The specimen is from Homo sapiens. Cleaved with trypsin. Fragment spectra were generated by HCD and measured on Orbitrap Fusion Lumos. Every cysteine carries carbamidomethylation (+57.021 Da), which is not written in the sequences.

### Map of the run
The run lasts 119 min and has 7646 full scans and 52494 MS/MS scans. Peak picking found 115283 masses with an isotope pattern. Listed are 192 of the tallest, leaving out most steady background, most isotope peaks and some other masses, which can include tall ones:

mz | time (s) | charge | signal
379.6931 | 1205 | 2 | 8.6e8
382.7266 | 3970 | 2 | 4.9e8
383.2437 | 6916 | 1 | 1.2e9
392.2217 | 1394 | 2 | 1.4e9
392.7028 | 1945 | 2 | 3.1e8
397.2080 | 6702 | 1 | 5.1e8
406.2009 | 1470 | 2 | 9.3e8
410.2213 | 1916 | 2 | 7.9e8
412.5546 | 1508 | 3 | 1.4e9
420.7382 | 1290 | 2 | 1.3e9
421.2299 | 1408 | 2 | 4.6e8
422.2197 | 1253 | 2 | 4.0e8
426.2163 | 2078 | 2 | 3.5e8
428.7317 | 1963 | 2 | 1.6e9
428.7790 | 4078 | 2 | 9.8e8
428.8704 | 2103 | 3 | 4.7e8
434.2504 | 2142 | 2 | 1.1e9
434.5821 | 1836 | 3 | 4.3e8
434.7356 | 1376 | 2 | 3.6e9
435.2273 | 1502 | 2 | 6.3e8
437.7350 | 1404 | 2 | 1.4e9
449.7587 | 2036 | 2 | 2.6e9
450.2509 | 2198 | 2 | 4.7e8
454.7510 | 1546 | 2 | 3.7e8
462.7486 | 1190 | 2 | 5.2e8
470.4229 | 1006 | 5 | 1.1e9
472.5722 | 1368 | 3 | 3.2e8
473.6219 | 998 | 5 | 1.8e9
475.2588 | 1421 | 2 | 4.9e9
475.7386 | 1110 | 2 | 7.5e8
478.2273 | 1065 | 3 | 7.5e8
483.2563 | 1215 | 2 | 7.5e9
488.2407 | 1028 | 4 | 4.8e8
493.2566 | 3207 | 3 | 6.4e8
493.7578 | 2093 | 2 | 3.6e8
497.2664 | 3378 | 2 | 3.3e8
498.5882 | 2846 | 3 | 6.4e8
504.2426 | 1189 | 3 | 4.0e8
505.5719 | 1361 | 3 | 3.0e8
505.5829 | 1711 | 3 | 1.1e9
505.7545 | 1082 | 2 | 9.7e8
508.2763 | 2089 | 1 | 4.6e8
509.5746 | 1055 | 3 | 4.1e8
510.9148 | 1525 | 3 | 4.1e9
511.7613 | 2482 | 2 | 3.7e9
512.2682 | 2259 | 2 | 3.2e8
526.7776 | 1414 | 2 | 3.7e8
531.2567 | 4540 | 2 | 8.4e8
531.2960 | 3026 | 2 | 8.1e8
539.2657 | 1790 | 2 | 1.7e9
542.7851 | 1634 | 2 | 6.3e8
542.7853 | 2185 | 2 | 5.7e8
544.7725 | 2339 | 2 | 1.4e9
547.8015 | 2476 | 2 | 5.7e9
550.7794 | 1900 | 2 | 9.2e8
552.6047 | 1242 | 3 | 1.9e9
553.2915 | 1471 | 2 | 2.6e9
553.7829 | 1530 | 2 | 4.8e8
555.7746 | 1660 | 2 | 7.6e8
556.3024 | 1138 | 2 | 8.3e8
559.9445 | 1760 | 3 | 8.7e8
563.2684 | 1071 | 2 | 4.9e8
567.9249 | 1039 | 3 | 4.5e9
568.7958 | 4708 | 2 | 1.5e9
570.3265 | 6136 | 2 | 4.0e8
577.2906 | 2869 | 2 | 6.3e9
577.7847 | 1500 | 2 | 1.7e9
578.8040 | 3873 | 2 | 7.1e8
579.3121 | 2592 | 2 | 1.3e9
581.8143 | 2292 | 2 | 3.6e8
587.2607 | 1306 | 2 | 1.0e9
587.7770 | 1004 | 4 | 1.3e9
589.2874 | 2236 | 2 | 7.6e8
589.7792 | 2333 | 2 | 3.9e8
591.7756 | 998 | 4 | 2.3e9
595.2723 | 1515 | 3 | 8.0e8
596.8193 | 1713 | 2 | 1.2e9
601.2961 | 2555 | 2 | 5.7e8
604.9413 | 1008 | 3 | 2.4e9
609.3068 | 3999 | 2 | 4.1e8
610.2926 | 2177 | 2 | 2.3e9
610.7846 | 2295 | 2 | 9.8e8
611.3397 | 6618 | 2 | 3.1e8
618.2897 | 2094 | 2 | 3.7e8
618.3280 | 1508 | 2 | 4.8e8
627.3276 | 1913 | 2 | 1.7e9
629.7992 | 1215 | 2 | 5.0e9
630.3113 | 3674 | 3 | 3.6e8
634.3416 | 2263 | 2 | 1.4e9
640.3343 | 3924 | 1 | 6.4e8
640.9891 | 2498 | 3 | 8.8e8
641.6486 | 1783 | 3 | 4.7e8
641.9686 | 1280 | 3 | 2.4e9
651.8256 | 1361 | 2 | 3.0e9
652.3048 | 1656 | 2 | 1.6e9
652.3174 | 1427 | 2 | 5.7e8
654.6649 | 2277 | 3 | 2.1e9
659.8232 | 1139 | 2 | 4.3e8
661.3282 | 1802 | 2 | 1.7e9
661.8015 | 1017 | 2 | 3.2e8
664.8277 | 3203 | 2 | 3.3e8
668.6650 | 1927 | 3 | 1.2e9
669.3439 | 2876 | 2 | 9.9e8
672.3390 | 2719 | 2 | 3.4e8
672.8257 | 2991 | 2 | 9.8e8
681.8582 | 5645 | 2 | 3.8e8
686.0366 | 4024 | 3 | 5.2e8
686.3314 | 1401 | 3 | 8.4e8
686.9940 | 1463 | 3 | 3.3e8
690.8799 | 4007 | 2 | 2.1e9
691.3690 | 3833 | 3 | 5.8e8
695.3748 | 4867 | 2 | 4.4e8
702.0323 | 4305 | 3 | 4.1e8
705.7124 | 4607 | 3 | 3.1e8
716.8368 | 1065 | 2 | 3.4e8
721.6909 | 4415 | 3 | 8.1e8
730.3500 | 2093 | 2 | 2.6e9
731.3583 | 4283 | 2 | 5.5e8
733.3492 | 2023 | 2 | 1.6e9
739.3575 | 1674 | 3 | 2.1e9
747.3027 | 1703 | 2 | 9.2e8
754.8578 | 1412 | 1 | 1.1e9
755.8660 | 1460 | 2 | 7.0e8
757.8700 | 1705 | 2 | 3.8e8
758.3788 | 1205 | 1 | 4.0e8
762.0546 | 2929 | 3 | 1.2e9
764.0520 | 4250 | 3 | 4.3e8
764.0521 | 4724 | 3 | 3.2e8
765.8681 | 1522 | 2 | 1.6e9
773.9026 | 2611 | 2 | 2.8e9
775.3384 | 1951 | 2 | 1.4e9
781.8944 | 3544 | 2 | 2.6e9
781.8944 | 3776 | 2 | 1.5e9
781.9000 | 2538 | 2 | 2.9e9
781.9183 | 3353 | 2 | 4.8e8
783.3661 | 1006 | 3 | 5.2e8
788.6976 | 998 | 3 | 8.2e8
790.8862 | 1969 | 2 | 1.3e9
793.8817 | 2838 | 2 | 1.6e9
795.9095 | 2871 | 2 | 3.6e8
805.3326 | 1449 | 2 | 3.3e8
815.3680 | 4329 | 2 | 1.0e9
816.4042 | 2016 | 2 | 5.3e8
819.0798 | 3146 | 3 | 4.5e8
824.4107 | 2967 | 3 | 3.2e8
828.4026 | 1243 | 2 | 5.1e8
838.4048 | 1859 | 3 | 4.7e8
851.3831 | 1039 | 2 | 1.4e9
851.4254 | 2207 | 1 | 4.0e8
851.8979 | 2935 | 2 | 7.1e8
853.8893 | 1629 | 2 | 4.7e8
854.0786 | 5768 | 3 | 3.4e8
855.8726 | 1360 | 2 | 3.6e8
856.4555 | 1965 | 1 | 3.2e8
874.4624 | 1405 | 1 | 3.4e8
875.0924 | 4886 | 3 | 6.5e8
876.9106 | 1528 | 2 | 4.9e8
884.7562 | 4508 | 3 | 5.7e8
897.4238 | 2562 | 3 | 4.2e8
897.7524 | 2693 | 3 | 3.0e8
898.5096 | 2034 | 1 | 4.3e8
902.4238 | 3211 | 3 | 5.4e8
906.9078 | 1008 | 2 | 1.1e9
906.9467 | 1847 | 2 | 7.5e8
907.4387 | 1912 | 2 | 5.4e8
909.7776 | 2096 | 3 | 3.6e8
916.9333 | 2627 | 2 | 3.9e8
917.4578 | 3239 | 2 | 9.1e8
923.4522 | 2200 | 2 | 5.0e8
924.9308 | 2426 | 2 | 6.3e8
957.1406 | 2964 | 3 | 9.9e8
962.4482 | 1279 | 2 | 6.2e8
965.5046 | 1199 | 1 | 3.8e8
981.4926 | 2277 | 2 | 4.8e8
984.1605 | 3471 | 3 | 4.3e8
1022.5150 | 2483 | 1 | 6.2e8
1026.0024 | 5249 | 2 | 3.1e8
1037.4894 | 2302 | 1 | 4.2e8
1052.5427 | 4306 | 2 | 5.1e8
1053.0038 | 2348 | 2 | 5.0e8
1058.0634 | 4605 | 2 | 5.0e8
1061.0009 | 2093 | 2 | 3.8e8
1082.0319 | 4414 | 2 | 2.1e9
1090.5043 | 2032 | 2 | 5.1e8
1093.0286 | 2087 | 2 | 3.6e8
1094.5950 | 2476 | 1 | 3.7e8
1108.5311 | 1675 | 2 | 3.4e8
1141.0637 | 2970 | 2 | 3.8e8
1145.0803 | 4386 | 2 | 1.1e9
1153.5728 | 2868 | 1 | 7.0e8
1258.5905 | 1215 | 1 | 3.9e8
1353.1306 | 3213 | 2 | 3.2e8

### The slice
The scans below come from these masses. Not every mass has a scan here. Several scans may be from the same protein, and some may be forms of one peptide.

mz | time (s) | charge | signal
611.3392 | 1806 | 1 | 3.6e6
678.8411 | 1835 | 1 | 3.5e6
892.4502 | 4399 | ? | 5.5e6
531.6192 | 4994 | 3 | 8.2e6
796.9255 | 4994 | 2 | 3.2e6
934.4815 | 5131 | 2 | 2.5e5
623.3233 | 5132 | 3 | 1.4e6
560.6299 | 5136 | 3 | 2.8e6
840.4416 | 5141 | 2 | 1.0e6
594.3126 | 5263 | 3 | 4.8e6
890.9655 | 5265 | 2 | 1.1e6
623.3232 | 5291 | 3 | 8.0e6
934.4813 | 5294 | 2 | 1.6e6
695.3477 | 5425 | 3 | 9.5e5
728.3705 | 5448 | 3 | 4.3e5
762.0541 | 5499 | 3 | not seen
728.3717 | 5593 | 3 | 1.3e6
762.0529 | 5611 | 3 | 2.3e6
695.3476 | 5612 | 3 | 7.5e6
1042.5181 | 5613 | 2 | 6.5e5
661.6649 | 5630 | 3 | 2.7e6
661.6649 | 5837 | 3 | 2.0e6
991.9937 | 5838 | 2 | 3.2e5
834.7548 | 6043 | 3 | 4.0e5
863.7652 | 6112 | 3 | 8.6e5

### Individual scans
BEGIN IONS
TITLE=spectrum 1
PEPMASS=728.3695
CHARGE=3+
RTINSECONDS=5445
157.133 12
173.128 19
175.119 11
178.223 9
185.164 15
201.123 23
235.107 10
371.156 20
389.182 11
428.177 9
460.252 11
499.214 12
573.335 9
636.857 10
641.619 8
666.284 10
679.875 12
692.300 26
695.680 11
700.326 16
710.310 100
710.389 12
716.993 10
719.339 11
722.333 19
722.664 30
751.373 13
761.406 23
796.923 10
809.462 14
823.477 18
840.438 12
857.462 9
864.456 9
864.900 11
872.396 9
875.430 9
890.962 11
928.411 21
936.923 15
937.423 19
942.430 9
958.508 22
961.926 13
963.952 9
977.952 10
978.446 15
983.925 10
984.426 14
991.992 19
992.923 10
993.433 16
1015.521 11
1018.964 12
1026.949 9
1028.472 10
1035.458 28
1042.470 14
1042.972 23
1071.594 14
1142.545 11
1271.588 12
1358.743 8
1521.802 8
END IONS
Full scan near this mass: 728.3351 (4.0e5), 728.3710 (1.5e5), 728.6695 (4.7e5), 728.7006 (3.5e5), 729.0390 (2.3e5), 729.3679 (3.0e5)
Marked peaks: 175.119 = y1 | 460.252 = y4 | 573.335 = y5 | 710.389 = y6 | 857.462 = y7 | 958.508 = y8 | 1071.594 = y9 | 1358.743 = y12 | 679.875 = y12 2+ | 1521.802 = y13 | 761.406 = y13 2+ | 796.923 = y14 2+ | 840.438 = y15 2+ | 890.962 = y16 2+ | 991.992 = y18 2+ | 201.123 = b2 | 173.128 = a2
Matches: {"VTDSTSAYSSLLTFHLSTPR": "99%"}

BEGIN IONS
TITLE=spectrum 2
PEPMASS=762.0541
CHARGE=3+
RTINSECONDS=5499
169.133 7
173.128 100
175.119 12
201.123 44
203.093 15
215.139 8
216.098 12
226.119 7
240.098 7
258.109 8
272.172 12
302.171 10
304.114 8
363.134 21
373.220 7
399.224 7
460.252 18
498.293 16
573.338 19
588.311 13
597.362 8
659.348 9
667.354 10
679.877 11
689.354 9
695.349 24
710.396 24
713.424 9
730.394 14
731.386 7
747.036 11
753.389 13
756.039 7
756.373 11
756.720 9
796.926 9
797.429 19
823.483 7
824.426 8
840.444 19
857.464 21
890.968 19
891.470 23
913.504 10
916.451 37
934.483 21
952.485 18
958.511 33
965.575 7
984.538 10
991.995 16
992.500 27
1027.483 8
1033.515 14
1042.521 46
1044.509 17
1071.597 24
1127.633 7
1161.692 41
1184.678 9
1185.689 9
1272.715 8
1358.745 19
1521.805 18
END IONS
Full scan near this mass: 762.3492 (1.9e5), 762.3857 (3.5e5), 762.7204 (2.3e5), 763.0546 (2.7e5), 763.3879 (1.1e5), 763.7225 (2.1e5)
Compared with scan 1, the neutral mass is about 101.05 Da heavier. The peaks in common include that scan's y9, y12, y12 2+, y13, y14 2+, y15 2+, y16 2+ and y18 2+. Moved by the same mass: scan 1's b2 to 302.171 (b3 here).
Marked peaks: 175.119 = y1 | 272.172 = y2 | 373.220 = y3 | 460.252 = y4 | 573.338 = y5 | 710.396 = y6 | 857.464 = y7 | 958.511 = y8 | 1071.597 = y9 | 1184.678 = y10 | 1358.745 = y12 | 679.877 = y12 2+ | 1521.805 = y13 | 796.926 = y14 2+ | 840.444 = y15 2+ | 890.968 = y16 2+ | 934.483 = y17 2+ | 991.995 = y18 2+ | 1042.521 = y19 2+ | 695.349 = y19 3+ | 201.123 = b2 | 302.171 = b3 | 1033.515 = y19-H2O 2+ | 173.128 = a2 | 756.373 = p-NH3 3+ | 215.139 = internal-LT | 304.114 = internal-TDS | 399.224 = internal-LSTP | 891.470 = y16 2+ M+1 | 992.500 = y18 2+ M+1 | 1185.689 = y10 M+1
Matches: {"TVTDSTSAYSSLLTFHLSTPR": "99%"}

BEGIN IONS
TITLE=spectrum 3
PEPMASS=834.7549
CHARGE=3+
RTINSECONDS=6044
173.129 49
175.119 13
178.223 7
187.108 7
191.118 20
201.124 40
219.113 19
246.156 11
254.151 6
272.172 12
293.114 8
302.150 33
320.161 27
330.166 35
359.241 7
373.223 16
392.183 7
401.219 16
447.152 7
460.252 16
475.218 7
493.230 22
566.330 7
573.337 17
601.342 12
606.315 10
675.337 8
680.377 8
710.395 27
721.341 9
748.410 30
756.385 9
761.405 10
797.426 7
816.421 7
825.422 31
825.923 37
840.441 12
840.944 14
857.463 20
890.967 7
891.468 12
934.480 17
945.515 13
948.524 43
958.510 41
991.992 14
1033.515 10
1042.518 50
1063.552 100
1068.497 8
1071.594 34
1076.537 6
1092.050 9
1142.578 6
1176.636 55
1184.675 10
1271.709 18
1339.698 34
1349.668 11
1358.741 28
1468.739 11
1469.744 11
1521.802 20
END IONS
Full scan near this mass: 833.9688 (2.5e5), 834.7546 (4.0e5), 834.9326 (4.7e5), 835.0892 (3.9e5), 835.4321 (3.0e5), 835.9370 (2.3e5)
Against scan 2, the neutral mass is about 218.10 Da heavier. Shared peaks include scan 2's y10, y12, y13, y15 2+, y16 2+, y17 2+, y18 2+ and y19 2+.
Marked peaks: 175.119 = y1 | 272.172 = y2 | 373.223 = y3 | 460.252 = y4 | 573.337 = y5 | 710.395 = y6 | 857.463 = y7 | 958.510 = y8 | 1071.594 = y9 | 1184.675 = y10 | 1271.709 = y11 | 1358.741 = y12 | 1521.802 = y13 | 761.405 = y13 2+ | 840.441 = y15 2+ | 890.967 = y16 2+ | 934.480 = y17 2+ | 991.992 = y18 2+ | 1042.518 = y19 2+ | 1092.050 = y20 2+ | 1142.578 = y21 2+ | 219.113 = b2 | 320.161 = b3 | 1033.515 = y19-H2O 2+ | 302.150 = b3-H2O | 401.219 = b4-H2O | 191.118 = a2 | 173.129 = internal-TV-CO | 201.124 = internal-TV | 840.944 = y15 2+ M+1 | 891.468 = y16 2+ M+1
Matches: {"FATVTDSTSAYSSLLTFHLSTPR": "99%"}

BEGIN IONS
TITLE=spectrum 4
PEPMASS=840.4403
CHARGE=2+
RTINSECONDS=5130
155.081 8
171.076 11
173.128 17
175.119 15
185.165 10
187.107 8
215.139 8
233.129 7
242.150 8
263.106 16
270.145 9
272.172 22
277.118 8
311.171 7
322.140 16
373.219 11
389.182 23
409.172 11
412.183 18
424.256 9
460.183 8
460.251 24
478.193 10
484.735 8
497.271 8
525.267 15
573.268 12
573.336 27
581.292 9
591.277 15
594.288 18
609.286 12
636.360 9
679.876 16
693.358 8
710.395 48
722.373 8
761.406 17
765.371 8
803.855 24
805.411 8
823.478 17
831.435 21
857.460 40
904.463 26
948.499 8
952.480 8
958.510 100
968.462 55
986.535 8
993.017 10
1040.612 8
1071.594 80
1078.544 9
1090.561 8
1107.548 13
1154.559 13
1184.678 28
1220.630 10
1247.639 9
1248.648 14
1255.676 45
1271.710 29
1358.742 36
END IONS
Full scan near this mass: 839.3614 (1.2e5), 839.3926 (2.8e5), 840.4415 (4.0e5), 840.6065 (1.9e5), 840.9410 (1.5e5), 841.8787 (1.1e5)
Relative to scan 1, the neutral mass is about 503.22 Da lighter. Recurring here: scan 1's y5, y6, y7, y8, y9, y12, y12 2+ and y13 2+.
Marked peaks: 175.119 = y1 | 272.172 = y2 | 373.219 = y3 | 460.251 = y4 | 573.336 = y5 | 710.395 = y6 | 857.460 = y7 | 958.510 = y8 | 1071.594 = y9 | 1184.678 = y10 | 1271.710 = y11 | 636.360 = y11 2+ | 1358.742 = y12 | 679.876 = y12 2+ | 761.406 = y13 2+ | 322.140 = b3 | 409.172 = b4 | 609.286 = b6 | 722.373 = b7 | 1107.548 = b10 | 1220.630 = b11 | 478.193 = b5-H2O | 591.277 = b6-H2O | 805.411 = b8-H2O | 952.480 = b9-H2O | 581.292 = a6 | 831.435 = p-H2O 2+ | 215.139 = internal-LT
Matches: {"SAYSSLLTFHLSTPR": "99%"}

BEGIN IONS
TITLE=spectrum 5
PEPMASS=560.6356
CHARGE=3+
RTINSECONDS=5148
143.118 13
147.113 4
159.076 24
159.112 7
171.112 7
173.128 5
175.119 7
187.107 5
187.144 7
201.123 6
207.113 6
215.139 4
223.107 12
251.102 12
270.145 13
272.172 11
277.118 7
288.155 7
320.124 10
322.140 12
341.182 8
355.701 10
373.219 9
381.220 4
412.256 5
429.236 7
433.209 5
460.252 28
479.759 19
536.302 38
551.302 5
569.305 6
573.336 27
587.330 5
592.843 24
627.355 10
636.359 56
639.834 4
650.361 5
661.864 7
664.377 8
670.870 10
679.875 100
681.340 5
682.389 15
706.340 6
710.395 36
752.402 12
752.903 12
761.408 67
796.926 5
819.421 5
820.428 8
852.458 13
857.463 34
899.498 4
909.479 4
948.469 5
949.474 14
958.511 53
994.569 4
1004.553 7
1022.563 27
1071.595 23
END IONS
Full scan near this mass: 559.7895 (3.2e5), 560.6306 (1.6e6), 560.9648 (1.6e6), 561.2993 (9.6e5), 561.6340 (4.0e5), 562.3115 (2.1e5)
Same neutral mass as scan 4, at another charge and at about the same time. Recurring here: that scan's y5, y6, y7, y8, y9, y11 2+, y12 2+ and y13 2+.
Marked peaks: 175.119 = y1 | 272.172 = y2 | 373.219 = y3 | 460.252 = y4 | 573.336 = y5 | 710.395 = y6 | 355.701 = y6 2+ | 857.463 = y7 | 429.236 = y7 2+ | 958.511 = y8 | 479.759 = y8 2+ | 1071.595 = y9 | 536.302 = y9 2+ | 592.843 = y10 2+ | 636.359 = y11 2+ | 679.875 = y12 2+ | 761.408 = y13 2+ | 796.926 = y14 2+ | 159.076 = b2 | 322.140 = b3 | 627.355 = y11-H2O 2+ | 670.870 = y12-H2O 2+ | 752.402 = y13-H2O 2+ | 173.128 = internal-SL-CO | 187.144 = internal-LT-CO | 201.123 = internal-SL | 215.139 = internal-LT | 223.107 = internal-YS-CO | 251.102 = internal-YS | 270.145 = internal-SSL-H2O | 288.155 = internal-SSL | 752.903 = y13-H2O 2+ M+1
Matches: {"SAYSSLLTFHLSTPR": "90%"}

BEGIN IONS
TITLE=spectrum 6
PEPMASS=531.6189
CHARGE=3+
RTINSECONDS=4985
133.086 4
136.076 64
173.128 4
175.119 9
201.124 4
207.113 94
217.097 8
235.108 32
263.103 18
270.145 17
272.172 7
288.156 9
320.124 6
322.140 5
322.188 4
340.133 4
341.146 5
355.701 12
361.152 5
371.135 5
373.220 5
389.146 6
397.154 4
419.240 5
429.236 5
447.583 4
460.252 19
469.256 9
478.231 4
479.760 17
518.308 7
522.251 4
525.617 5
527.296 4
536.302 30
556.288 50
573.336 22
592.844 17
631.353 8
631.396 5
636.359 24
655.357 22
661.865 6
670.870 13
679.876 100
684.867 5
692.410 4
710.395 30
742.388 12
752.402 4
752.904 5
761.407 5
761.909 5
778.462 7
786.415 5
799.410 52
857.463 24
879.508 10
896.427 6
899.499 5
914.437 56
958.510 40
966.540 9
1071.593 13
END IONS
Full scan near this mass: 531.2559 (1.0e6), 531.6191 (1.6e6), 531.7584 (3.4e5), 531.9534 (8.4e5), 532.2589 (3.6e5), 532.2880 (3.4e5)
Relative to scan 4, this peptide measures about 87.03 Da lighter. Recurring here: that scan's y5, y6, y7, y8, y9, y11 2+, y12 2+ and y13 2+. Moved by the same mass: scan 4's b3 to 235.108 (b2 here), b4 to 322.140 (b3 here), b6 to 522.251 (b5 here).
Marked peaks: 175.119 = y1 | 272.172 = y2 | 373.220 = y3 | 460.252 = y4 | 573.336 = y5 | 710.395 = y6 | 355.701 = y6 2+ | 857.463 = y7 | 429.236 = y7 2+ | 958.510 = y8 | 479.760 = y8 2+ | 1071.593 = y9 | 536.302 = y9 2+ | 592.844 = y10 2+ | 636.359 = y11 2+ | 679.876 = y12 2+ | 761.407 = y13 2+ | 235.108 = b2 | 322.140 = b3 | 522.251 = b5 | 527.296 = y9-H2O 2+ | 670.870 = y12-H2O 2+ | 752.402 = y13-H2O 2+ | 217.097 = b2-H2O | 207.113 = a2 | 525.617 = p-H2O 3+ | 173.128 = internal-SL-CO | 201.124 = internal-SL | 270.145 = internal-SSL-H2O | 288.156 = internal-SSL | 136.076 = immonium Y | 752.904 = y13-H2O 2+ M+1 | 761.909 = y13 2+ M+1
Matches: {"AYSSLLTFHLSTPR": "99%"}

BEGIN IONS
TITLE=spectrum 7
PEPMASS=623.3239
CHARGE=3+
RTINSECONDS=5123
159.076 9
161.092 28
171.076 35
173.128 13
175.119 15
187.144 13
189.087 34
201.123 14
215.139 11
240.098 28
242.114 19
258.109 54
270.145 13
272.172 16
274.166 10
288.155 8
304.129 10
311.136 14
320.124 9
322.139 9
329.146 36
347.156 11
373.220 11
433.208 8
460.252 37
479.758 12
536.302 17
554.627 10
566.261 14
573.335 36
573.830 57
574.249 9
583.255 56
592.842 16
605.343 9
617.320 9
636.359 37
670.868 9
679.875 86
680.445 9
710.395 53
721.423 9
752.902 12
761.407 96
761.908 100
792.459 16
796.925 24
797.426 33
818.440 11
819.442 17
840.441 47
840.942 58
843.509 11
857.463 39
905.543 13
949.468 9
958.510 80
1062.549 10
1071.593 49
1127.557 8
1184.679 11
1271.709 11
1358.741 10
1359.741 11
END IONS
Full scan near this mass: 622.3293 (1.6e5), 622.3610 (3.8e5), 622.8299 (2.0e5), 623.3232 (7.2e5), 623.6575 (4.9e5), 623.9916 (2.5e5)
Compared with scan 5, this peptide measures about 188.06 Da heavier. Shared peaks include that scan's y8 2+, y9, y9 2+, y10 2+, y11 2+, y12 2+, y13 2+ and y14 2+.
Marked peaks: 175.119 = y1 | 272.172 = y2 | 373.220 = y3 | 460.252 = y4 | 573.335 = y5 | 710.395 = y6 | 857.463 = y7 | 958.510 = y8 | 479.758 = y8 2+ | 1071.593 = y9 | 536.302 = y9 2+ | 1184.679 = y10 | 592.842 = y10 2+ | 1271.709 = y11 | 636.359 = y11 2+ | 1358.741 = y12 | 679.875 = y12 2+ | 761.407 = y13 2+ | 796.925 = y14 2+ | 840.441 = y15 2+ | 189.087 = b2 | 347.156 = b4 | 670.868 = y12-H2O 2+ | 171.076 = b2-H2O | 258.109 = b3-H2O | 329.146 = b4-H2O | 161.092 = a2 | 617.320 = p-H2O 3+ | 159.076 = internal-SA | 173.128 = internal-SL-CO | 187.144 = internal-LT-CO | 201.123 = internal-SL | 215.139 = internal-LT | 270.145 = internal-SSL-H2O | 288.155 = internal-SSL | 304.129 = internal-SAY-H2O | 322.139 = internal-SAY | 761.908 = y13 2+ M+1 | 797.426 = y14 2+ M+1 | 840.942 = y15 2+ M+1 | 1359.741 = y12 M+1
Matches: {"STSAYSSLLTFHLSTPR": "99%"}

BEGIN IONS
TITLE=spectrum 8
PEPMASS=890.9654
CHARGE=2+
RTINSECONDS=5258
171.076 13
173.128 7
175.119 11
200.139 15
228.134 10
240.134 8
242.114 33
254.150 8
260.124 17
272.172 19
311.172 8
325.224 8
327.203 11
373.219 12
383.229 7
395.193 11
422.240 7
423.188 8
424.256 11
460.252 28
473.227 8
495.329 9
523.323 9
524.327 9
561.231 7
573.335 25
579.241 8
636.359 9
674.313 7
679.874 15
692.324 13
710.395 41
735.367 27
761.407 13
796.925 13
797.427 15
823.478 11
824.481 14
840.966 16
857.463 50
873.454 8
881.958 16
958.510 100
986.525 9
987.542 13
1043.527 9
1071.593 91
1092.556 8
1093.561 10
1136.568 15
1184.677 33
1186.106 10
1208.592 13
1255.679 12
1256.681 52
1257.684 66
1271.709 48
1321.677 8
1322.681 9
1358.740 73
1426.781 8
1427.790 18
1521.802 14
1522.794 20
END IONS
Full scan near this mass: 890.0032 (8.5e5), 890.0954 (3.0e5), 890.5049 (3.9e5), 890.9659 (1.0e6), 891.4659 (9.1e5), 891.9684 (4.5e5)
Against scan 7, the neutral mass is about 87.03 Da lighter. Shared peaks include scan 7's y9, y10, y11, y11 2+, y12, y12 2+, y13 2+ and y14 2+. Shifted by that mass: that scan's b4 to 260.124 (b3 here).
Marked peaks: 175.119 = y1 | 272.172 = y2 | 373.219 = y3 | 460.252 = y4 | 573.335 = y5 | 710.395 = y6 | 857.463 = y7 | 958.510 = y8 | 1071.593 = y9 | 1184.677 = y10 | 1271.709 = y11 | 636.359 = y11 2+ | 1358.740 = y12 | 679.874 = y12 2+ | 1521.802 = y13 | 761.407 = y13 2+ | 796.925 = y14 2+ | 260.124 = b3 | 423.188 = b4 | 1208.592 = b11 | 1321.677 = b12 | 171.076 = b2-H2O | 242.114 = b3-H2O | 579.241 = b6-H2O | 692.324 = b7-H2O | 395.193 = a4 | 881.958 = p-H2O 2+ | 797.427 = y14 2+ M+1 | 1322.681 = b12 M+1 | 1522.794 = y13 M+1
Matches: {"TSAYSSLLTFHLSTPR": "99%"}

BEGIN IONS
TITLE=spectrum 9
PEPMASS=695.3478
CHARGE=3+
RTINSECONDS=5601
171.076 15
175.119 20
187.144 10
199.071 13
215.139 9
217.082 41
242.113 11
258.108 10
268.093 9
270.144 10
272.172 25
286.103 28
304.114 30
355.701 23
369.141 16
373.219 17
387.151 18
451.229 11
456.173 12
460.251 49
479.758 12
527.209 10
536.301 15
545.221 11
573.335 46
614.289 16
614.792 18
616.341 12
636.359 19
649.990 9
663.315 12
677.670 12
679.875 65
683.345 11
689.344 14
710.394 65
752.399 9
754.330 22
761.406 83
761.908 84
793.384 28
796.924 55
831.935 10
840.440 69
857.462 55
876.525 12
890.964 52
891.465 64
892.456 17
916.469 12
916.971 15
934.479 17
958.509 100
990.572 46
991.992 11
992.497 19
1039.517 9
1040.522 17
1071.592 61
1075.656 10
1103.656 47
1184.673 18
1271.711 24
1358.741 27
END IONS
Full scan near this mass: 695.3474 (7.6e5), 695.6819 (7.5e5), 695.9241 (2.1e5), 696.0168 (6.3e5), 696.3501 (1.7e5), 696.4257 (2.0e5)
Relative to scan 1, the neutral mass is about 99.07 Da lighter. The peaks in common include that scan's y9, y12, y12 2+, y13 2+, y14 2+, y15 2+, y16 2+ and y18 2+.
Marked peaks: 175.119 = y1 | 272.172 = y2 | 373.219 = y3 | 460.251 = y4 | 573.335 = y5 | 710.394 = y6 | 355.701 = y6 2+ | 857.462 = y7 | 958.509 = y8 | 479.758 = y8 2+ | 1071.592 = y9 | 536.301 = y9 2+ | 1184.673 = y10 | 1271.711 = y11 | 636.359 = y11 2+ | 1358.741 = y12 | 679.875 = y12 2+ | 761.406 = y13 2+ | 796.924 = y14 2+ | 840.440 = y15 2+ | 890.964 = y16 2+ | 934.479 = y17 2+ | 991.992 = y18 2+ | 217.082 = b2 | 304.114 = b3 | 752.399 = y13-H2O 2+ | 831.935 = y15-NH3 2+ | 199.071 = b2-H2O | 286.103 = b3-H2O | 387.151 = b4-H2O | 545.221 = b6-H2O | 689.344 = p-H2O 3+ | 187.144 = internal-LT-CO | 215.139 = internal-LT | 761.908 = y13 2+ M+1 | 891.465 = y16 2+ M+1 | 992.497 = y18 2+ M+1
Matches: {"TDSTSAYSSLLTFHLSTPR": "99%"}

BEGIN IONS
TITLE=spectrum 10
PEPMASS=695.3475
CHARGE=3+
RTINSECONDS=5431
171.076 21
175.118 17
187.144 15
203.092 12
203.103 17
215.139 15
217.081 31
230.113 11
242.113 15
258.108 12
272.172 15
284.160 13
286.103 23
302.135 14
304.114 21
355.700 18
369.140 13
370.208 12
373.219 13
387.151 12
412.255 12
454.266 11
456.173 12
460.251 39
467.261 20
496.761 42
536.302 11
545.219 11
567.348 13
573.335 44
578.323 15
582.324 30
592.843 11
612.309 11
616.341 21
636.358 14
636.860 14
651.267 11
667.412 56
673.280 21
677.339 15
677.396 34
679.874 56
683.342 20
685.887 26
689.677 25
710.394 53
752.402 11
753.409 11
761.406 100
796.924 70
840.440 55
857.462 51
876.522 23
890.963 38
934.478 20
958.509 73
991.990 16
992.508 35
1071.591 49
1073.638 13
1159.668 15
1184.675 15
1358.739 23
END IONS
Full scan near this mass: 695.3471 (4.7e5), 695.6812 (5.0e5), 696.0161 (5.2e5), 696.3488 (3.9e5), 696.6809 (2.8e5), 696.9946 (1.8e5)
Same precursor as scan 9, but 3 min earlier. Shared peaks include that scan's y12, y12 2+, y13 2+, y14 2+, y15 2+, y16 2+, y17 2+ and y18 2+.
Marked peaks: 175.118 = y1 | 272.172 = y2 | 373.219 = y3 | 460.251 = y4 | 573.335 = y5 | 710.394 = y6 | 355.700 = y6 2+ | 857.462 = y7 | 958.509 = y8 | 1071.591 = y9 | 536.302 = y9 2+ | 1184.675 = y10 | 592.843 = y10 2+ | 636.358 = y11 2+ | 1358.739 = y12 | 679.874 = y12 2+ | 761.406 = y13 2+ | 796.924 = y14 2+ | 840.440 = y15 2+ | 890.963 = y16 2+ | 934.478 = y17 2+ | 991.990 = y18 2+ | 217.081 = b2 | 304.114 = b3 | 752.402 = y13-H2O 2+ | 286.103 = b3-H2O | 387.151 = b4-H2O | 545.219 = b6-H2O | 689.677 = p-NH3 3+ | 187.144 = internal-LT-CO | 215.139 = internal-LT | 636.860 = y11 2+ M+1
Matches: {"TDSTSAYSSLLTFHLSTPR": "99%"}

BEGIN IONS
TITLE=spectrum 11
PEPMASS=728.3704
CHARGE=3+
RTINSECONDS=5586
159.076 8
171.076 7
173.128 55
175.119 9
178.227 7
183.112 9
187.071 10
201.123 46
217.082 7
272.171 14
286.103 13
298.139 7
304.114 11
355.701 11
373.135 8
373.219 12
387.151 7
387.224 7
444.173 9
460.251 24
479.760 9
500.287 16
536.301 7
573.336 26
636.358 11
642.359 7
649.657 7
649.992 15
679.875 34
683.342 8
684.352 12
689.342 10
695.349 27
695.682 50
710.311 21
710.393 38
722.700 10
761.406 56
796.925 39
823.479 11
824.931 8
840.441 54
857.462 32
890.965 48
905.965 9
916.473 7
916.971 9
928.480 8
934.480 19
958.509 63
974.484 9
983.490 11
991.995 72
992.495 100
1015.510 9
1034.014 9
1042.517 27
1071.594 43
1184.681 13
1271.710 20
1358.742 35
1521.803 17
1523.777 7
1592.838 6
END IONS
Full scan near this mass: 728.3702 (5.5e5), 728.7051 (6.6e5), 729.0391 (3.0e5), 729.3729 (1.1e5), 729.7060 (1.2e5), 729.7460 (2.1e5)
The same precursor as scan 1, but 2 min later. Recurring here: scan 1's y12, y12 2+, y13, y13 2+, y14 2+, y15 2+, y16 2+ and y18 2+.
Marked peaks: 175.119 = y1 | 272.171 = y2 | 373.219 = y3 | 460.251 = y4 | 573.336 = y5 | 710.393 = y6 | 355.701 = y6 2+ | 857.462 = y7 | 958.509 = y8 | 479.760 = y8 2+ | 1071.594 = y9 | 536.301 = y9 2+ | 1184.681 = y10 | 1271.710 = y11 | 636.358 = y11 2+ | 1358.742 = y12 | 679.875 = y12 2+ | 1521.803 = y13 | 761.406 = y13 2+ | 1592.838 = y14 | 796.925 = y14 2+ | 840.441 = y15 2+ | 890.965 = y16 2+ | 934.480 = y17 2+ | 991.995 = y18 2+ | 1042.517 = y19 2+ | 695.349 = y19 3+ | 201.123 = b2 | 983.490 = y18-NH3 2+ | 183.112 = b2-H2O | 298.139 = b3-H2O | 173.128 = a2 | 722.700 = p-NH3 3+ | 159.076 = internal-SA | 217.082 = internal-TD | 286.103 = internal-TDS-H2O | 304.114 = internal-TDS | 695.682 = y19 3+ M+1 | 992.495 = y18 2+ M+1
Matches: {"VTDSTSAYSSLLTFHLSTPR": "99%"}

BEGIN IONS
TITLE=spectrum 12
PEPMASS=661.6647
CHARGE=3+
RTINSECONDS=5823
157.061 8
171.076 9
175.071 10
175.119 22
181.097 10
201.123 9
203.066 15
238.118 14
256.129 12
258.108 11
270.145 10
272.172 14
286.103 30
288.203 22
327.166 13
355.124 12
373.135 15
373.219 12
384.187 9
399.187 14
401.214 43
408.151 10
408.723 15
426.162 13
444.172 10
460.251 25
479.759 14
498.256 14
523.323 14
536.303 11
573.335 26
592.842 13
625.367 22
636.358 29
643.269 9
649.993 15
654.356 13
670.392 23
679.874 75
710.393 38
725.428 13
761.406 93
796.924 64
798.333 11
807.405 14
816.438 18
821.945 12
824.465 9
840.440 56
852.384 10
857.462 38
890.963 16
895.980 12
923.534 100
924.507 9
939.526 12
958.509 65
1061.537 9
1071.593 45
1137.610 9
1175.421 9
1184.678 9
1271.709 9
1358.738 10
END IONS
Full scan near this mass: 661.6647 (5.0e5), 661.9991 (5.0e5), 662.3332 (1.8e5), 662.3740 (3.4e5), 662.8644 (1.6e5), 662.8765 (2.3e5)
Against scan 10, this peptide measures about 101.05 Da lighter. Shared peaks include that scan's y10 2+, y11 2+, y12, y12 2+, y13 2+, y14 2+, y15 2+ and y16 2+. Moved by the same mass: that scan's b3 to 203.066 (b2 here).
Marked peaks: 175.119 = y1 | 272.172 = y2 | 373.219 = y3 | 460.251 = y4 | 573.335 = y5 | 710.393 = y6 | 857.462 = y7 | 958.509 = y8 | 479.759 = y8 2+ | 1071.593 = y9 | 536.303 = y9 2+ | 1184.678 = y10 | 592.842 = y10 2+ | 1271.709 = y11 | 636.358 = y11 2+ | 1358.738 = y12 | 679.874 = y12 2+ | 761.406 = y13 2+ | 796.924 = y14 2+ | 840.440 = y15 2+ | 890.963 = y16 2+ | 203.066 = b2 | 286.103 = b3-H2O | 373.135 = b4-H2O | 444.172 = b5-H2O | 175.071 = a2 | 201.123 = internal-SL
Matches: {"DSTSAYSSLLTFHLSTPR": "99%"}

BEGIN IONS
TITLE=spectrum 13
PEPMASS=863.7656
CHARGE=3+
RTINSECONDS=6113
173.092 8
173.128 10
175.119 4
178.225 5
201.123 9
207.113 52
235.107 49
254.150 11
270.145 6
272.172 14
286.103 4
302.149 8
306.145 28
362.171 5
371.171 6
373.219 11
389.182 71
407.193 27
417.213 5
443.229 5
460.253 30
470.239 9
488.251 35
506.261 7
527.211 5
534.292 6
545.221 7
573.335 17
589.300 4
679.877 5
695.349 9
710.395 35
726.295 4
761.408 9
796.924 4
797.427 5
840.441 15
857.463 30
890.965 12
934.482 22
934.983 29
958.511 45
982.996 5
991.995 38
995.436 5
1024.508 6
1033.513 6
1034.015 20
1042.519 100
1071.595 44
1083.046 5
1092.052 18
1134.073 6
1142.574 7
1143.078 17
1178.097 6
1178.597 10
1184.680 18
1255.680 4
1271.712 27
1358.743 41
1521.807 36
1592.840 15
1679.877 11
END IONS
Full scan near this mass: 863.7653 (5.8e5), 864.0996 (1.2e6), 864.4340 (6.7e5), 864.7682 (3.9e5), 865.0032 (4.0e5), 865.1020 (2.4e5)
Against scan 3, the neutral mass is about 87.03 Da heavier. Recurring here: that scan's y13 2+, y15 2+, y16 2+, y17 2+, y18 2+, y19 2+, y20 2+ and y21 2+. Moved by the same mass: scan 3's b2 to 306.145 (b3 here), b3 to 407.193 (b4 here).
Marked peaks: 175.119 = y1 | 272.172 = y2 | 373.219 = y3 | 460.253 = y4 | 573.335 = y5 | 710.395 = y6 | 857.463 = y7 | 958.511 = y8 | 1071.595 = y9 | 1184.680 = y10 | 1271.712 = y11 | 1358.743 = y12 | 679.877 = y12 2+ | 1521.807 = y13 | 761.408 = y13 2+ | 1592.840 = y14 | 796.924 = y14 2+ | 1679.877 = y15 | 840.441 = y15 2+ | 890.965 = y16 2+ | 934.482 = y17 2+ | 991.995 = y18 2+ | 1042.519 = y19 2+ | 1092.052 = y20 2+ | 1142.574 = y21 2+ | 1178.097 = y22 2+ | 235.107 = b2 | 306.145 = b3 | 407.193 = b4 | 506.261 = b5 | 443.229 = y4-NH3 | 982.996 = y18-H2O 2+ | 1033.513 = y19-H2O 2+ | 1034.015 = y19-NH3 2+ | 1083.046 = y20-H2O 2+ | 1134.073 = y21-NH3 2+ | 389.182 = b4-H2O | 488.251 = b5-H2O | 589.300 = b6-H2O | 207.113 = a2 | 173.092 = internal-AT | 173.128 = internal-TV-CO | 201.123 = internal-TV | 797.427 = y14 2+ M+1 | 934.983 = y17 2+ M+1 | 1143.078 = y21 2+ M+1 | 1178.597 = y22 2+ M+1
Matches: {"SFATVTDSTSAYSSLLTFHLSTPR": "99%"}

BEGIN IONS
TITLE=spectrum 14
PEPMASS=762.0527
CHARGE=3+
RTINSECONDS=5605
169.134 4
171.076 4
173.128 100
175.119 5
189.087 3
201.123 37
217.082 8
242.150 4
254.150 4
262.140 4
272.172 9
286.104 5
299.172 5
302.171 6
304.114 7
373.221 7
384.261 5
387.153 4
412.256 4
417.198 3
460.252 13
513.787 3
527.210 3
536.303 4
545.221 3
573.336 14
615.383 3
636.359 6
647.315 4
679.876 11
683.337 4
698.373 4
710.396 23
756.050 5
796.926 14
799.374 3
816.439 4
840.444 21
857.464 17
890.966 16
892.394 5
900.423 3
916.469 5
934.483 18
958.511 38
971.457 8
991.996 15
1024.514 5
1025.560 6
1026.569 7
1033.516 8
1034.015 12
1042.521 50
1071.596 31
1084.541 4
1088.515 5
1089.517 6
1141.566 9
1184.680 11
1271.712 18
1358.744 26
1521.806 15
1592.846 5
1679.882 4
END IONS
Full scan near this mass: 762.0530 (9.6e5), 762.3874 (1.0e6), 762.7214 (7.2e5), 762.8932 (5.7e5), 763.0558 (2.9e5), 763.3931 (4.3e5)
The same precursor as scan 2, but 2 min later. The peaks in common include that scan's y12 2+, y13, y14 2+, y15 2+, y16 2+, y17 2+, y18 2+ and y19 2+.
Marked peaks: 175.119 = y1 | 272.172 = y2 | 373.221 = y3 | 460.252 = y4 | 573.336 = y5 | 710.396 = y6 | 857.464 = y7 | 958.511 = y8 | 1071.596 = y9 | 536.303 = y9 2+ | 1184.680 = y10 | 1271.712 = y11 | 636.359 = y11 2+ | 1358.744 = y12 | 679.876 = y12 2+ | 1521.806 = y13 | 1592.846 = y14 | 796.926 = y14 2+ | 1679.882 = y15 | 840.444 = y15 2+ | 890.966 = y16 2+ | 934.483 = y17 2+ | 991.996 = y18 2+ | 1042.521 = y19 2+ | 201.123 = b2 | 302.171 = b3 | 417.198 = b4 | 1033.516 = y19-H2O 2+ | 1034.015 = y19-NH3 2+ | 173.128 = a2 | 756.050 = p-H2O 3+ | 171.076 = internal-ST-H2O | 189.087 = internal-ST | 217.082 = internal-TD | 286.104 = internal-TDS-H2O | 304.114 = internal-TDS
Matches: {"TVTDSTSAYSSLLTFHLSTPR": "99%"}

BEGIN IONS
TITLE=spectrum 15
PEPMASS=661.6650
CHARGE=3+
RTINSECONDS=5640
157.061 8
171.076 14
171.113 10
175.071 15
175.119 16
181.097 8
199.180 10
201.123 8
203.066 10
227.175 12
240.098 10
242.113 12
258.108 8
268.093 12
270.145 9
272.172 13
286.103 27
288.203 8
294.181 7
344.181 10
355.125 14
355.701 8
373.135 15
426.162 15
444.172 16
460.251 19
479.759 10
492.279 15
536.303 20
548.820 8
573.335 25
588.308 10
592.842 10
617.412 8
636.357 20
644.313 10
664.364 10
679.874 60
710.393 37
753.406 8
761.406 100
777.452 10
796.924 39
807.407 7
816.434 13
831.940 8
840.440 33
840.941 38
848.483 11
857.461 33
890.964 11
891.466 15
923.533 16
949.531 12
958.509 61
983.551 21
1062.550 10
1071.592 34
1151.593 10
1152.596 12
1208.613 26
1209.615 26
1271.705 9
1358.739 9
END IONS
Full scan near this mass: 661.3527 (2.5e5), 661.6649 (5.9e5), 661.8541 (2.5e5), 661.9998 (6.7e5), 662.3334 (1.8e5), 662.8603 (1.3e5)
Same precursor as scan 12, but 3 min earlier. Shared peaks include that scan's y11, y11 2+, y12, y12 2+, y13 2+, y14 2+, y15 2+ and y16 2+.
Marked peaks: 175.119 = y1 | 272.172 = y2 | 460.251 = y4 | 573.335 = y5 | 710.393 = y6 | 355.701 = y6 2+ | 857.461 = y7 | 958.509 = y8 | 479.759 = y8 2+ | 1071.592 = y9 | 536.303 = y9 2+ | 592.842 = y10 2+ | 1271.705 = y11 | 636.357 = y11 2+ | 1358.739 = y12 | 679.874 = y12 2+ | 761.406 = y13 2+ | 796.924 = y14 2+ | 840.440 = y15 2+ | 890.964 = y16 2+ | 203.066 = b2 | 286.103 = b3-H2O | 373.135 = b4-H2O | 444.172 = b5-H2O | 175.071 = a2 | 199.180 = internal-LL-CO | 201.123 = internal-SL | 227.175 = internal-LL | 840.941 = y15 2+ M+1 | 891.466 = y16 2+ M+1
Matches: {"DSTSAYSSLLTFHLSTPR": "99%"}

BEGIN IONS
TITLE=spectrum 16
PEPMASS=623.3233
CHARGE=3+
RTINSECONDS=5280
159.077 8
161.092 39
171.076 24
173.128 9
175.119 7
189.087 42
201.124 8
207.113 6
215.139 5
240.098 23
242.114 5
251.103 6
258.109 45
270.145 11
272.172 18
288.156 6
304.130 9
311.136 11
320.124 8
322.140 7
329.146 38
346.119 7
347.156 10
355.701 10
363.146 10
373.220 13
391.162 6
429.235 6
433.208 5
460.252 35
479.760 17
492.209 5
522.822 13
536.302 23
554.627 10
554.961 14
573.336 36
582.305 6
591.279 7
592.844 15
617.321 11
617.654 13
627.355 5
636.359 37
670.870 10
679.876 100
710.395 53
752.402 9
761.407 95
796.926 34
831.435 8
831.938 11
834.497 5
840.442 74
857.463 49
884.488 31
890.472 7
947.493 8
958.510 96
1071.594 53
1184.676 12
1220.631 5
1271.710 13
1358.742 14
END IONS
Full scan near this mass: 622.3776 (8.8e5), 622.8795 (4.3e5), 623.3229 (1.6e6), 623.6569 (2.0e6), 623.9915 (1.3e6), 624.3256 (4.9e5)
The same precursor as scan 7, but 3 min later. Shared peaks include that scan's y10 2+, y11, y11 2+, y12, y12 2+, y13 2+, y14 2+ and y15 2+.
Marked peaks: 175.119 = y1 | 272.172 = y2 | 373.220 = y3 | 460.252 = y4 | 573.336 = y5 | 710.395 = y6 | 355.701 = y6 2+ | 857.463 = y7 | 429.235 = y7 2+ | 958.510 = y8 | 479.760 = y8 2+ | 1071.594 = y9 | 536.302 = y9 2+ | 1184.676 = y10 | 592.844 = y10 2+ | 1271.710 = y11 | 636.359 = y11 2+ | 1358.742 = y12 | 679.876 = y12 2+ | 761.407 = y13 2+ | 796.926 = y14 2+ | 840.442 = y15 2+ | 189.087 = b2 | 347.156 = b4 | 627.355 = y11-H2O 2+ | 670.870 = y12-H2O 2+ | 752.402 = y13-H2O 2+ | 831.435 = y15-H2O 2+ | 171.076 = b2-H2O | 258.109 = b3-H2O | 329.146 = b4-H2O | 492.209 = b5-H2O | 161.092 = a2 | 617.321 = p-H2O 3+ | 617.654 = p-NH3 3+ | 159.077 = internal-SA | 173.128 = internal-SL-CO | 201.124 = internal-SL | 215.139 = internal-LT | 251.103 = internal-YS | 270.145 = internal-SSL-H2O | 288.156 = internal-SSL | 304.130 = internal-SAY-H2O | 322.140 = internal-SAY | 831.938 = y15-H2O 2+ M+1
Matches: {"STSAYSSLLTFHLSTPR": "99%"}

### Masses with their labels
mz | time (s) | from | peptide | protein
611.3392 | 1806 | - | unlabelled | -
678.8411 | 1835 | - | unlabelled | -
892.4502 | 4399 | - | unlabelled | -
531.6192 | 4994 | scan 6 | AYSSLLTFHLSTPR | INHBE
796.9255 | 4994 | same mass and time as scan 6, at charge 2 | AYSSLLTFHLSTPR | INHBE
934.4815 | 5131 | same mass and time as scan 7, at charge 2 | STSAYSSLLTFHLSTPR | INHBE
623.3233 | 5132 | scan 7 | STSAYSSLLTFHLSTPR | INHBE
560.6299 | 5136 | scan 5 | SAYSSLLTFHLSTPR | INHBE
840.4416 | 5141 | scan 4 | SAYSSLLTFHLSTPR | INHBE
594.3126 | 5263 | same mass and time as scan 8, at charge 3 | TSAYSSLLTFHLSTPR | INHBE
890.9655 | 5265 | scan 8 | TSAYSSLLTFHLSTPR | INHBE
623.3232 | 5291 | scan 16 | STSAYSSLLTFHLSTPR | INHBE
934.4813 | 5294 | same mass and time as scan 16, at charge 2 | STSAYSSLLTFHLSTPR | INHBE
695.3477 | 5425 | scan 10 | TDSTSAYSSLLTFHLSTPR | INHBE
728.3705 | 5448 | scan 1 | VTDSTSAYSSLLTFHLSTPR | INHBE
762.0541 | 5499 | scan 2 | TVTDSTSAYSSLLTFHLSTPR | INHBE
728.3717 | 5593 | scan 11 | VTDSTSAYSSLLTFHLSTPR | INHBE
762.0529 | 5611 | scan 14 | TVTDSTSAYSSLLTFHLSTPR | INHBE
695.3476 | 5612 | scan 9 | TDSTSAYSSLLTFHLSTPR | INHBE
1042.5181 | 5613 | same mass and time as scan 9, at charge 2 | TDSTSAYSSLLTFHLSTPR | INHBE
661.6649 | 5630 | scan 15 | DSTSAYSSLLTFHLSTPR | INHBE
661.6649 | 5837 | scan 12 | DSTSAYSSLLTFHLSTPR | INHBE
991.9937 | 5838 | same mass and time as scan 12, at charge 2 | DSTSAYSSLLTFHLSTPR | INHBE
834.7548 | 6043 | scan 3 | FATVTDSTSAYSSLLTFHLSTPR | INHBE
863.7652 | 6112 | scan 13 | SFATVTDSTSAYSSLLTFHLSTPR | INHBE

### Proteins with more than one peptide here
- Scans 1, 2, 3, 4, 5, 6, 7, 8, 9, 10, 11, 12, 13, 14, 15 and 16: 10 peptides of Inhibin beta E chain (INHBE, P58166). These scans cover residues 94-117 of its 350 residues.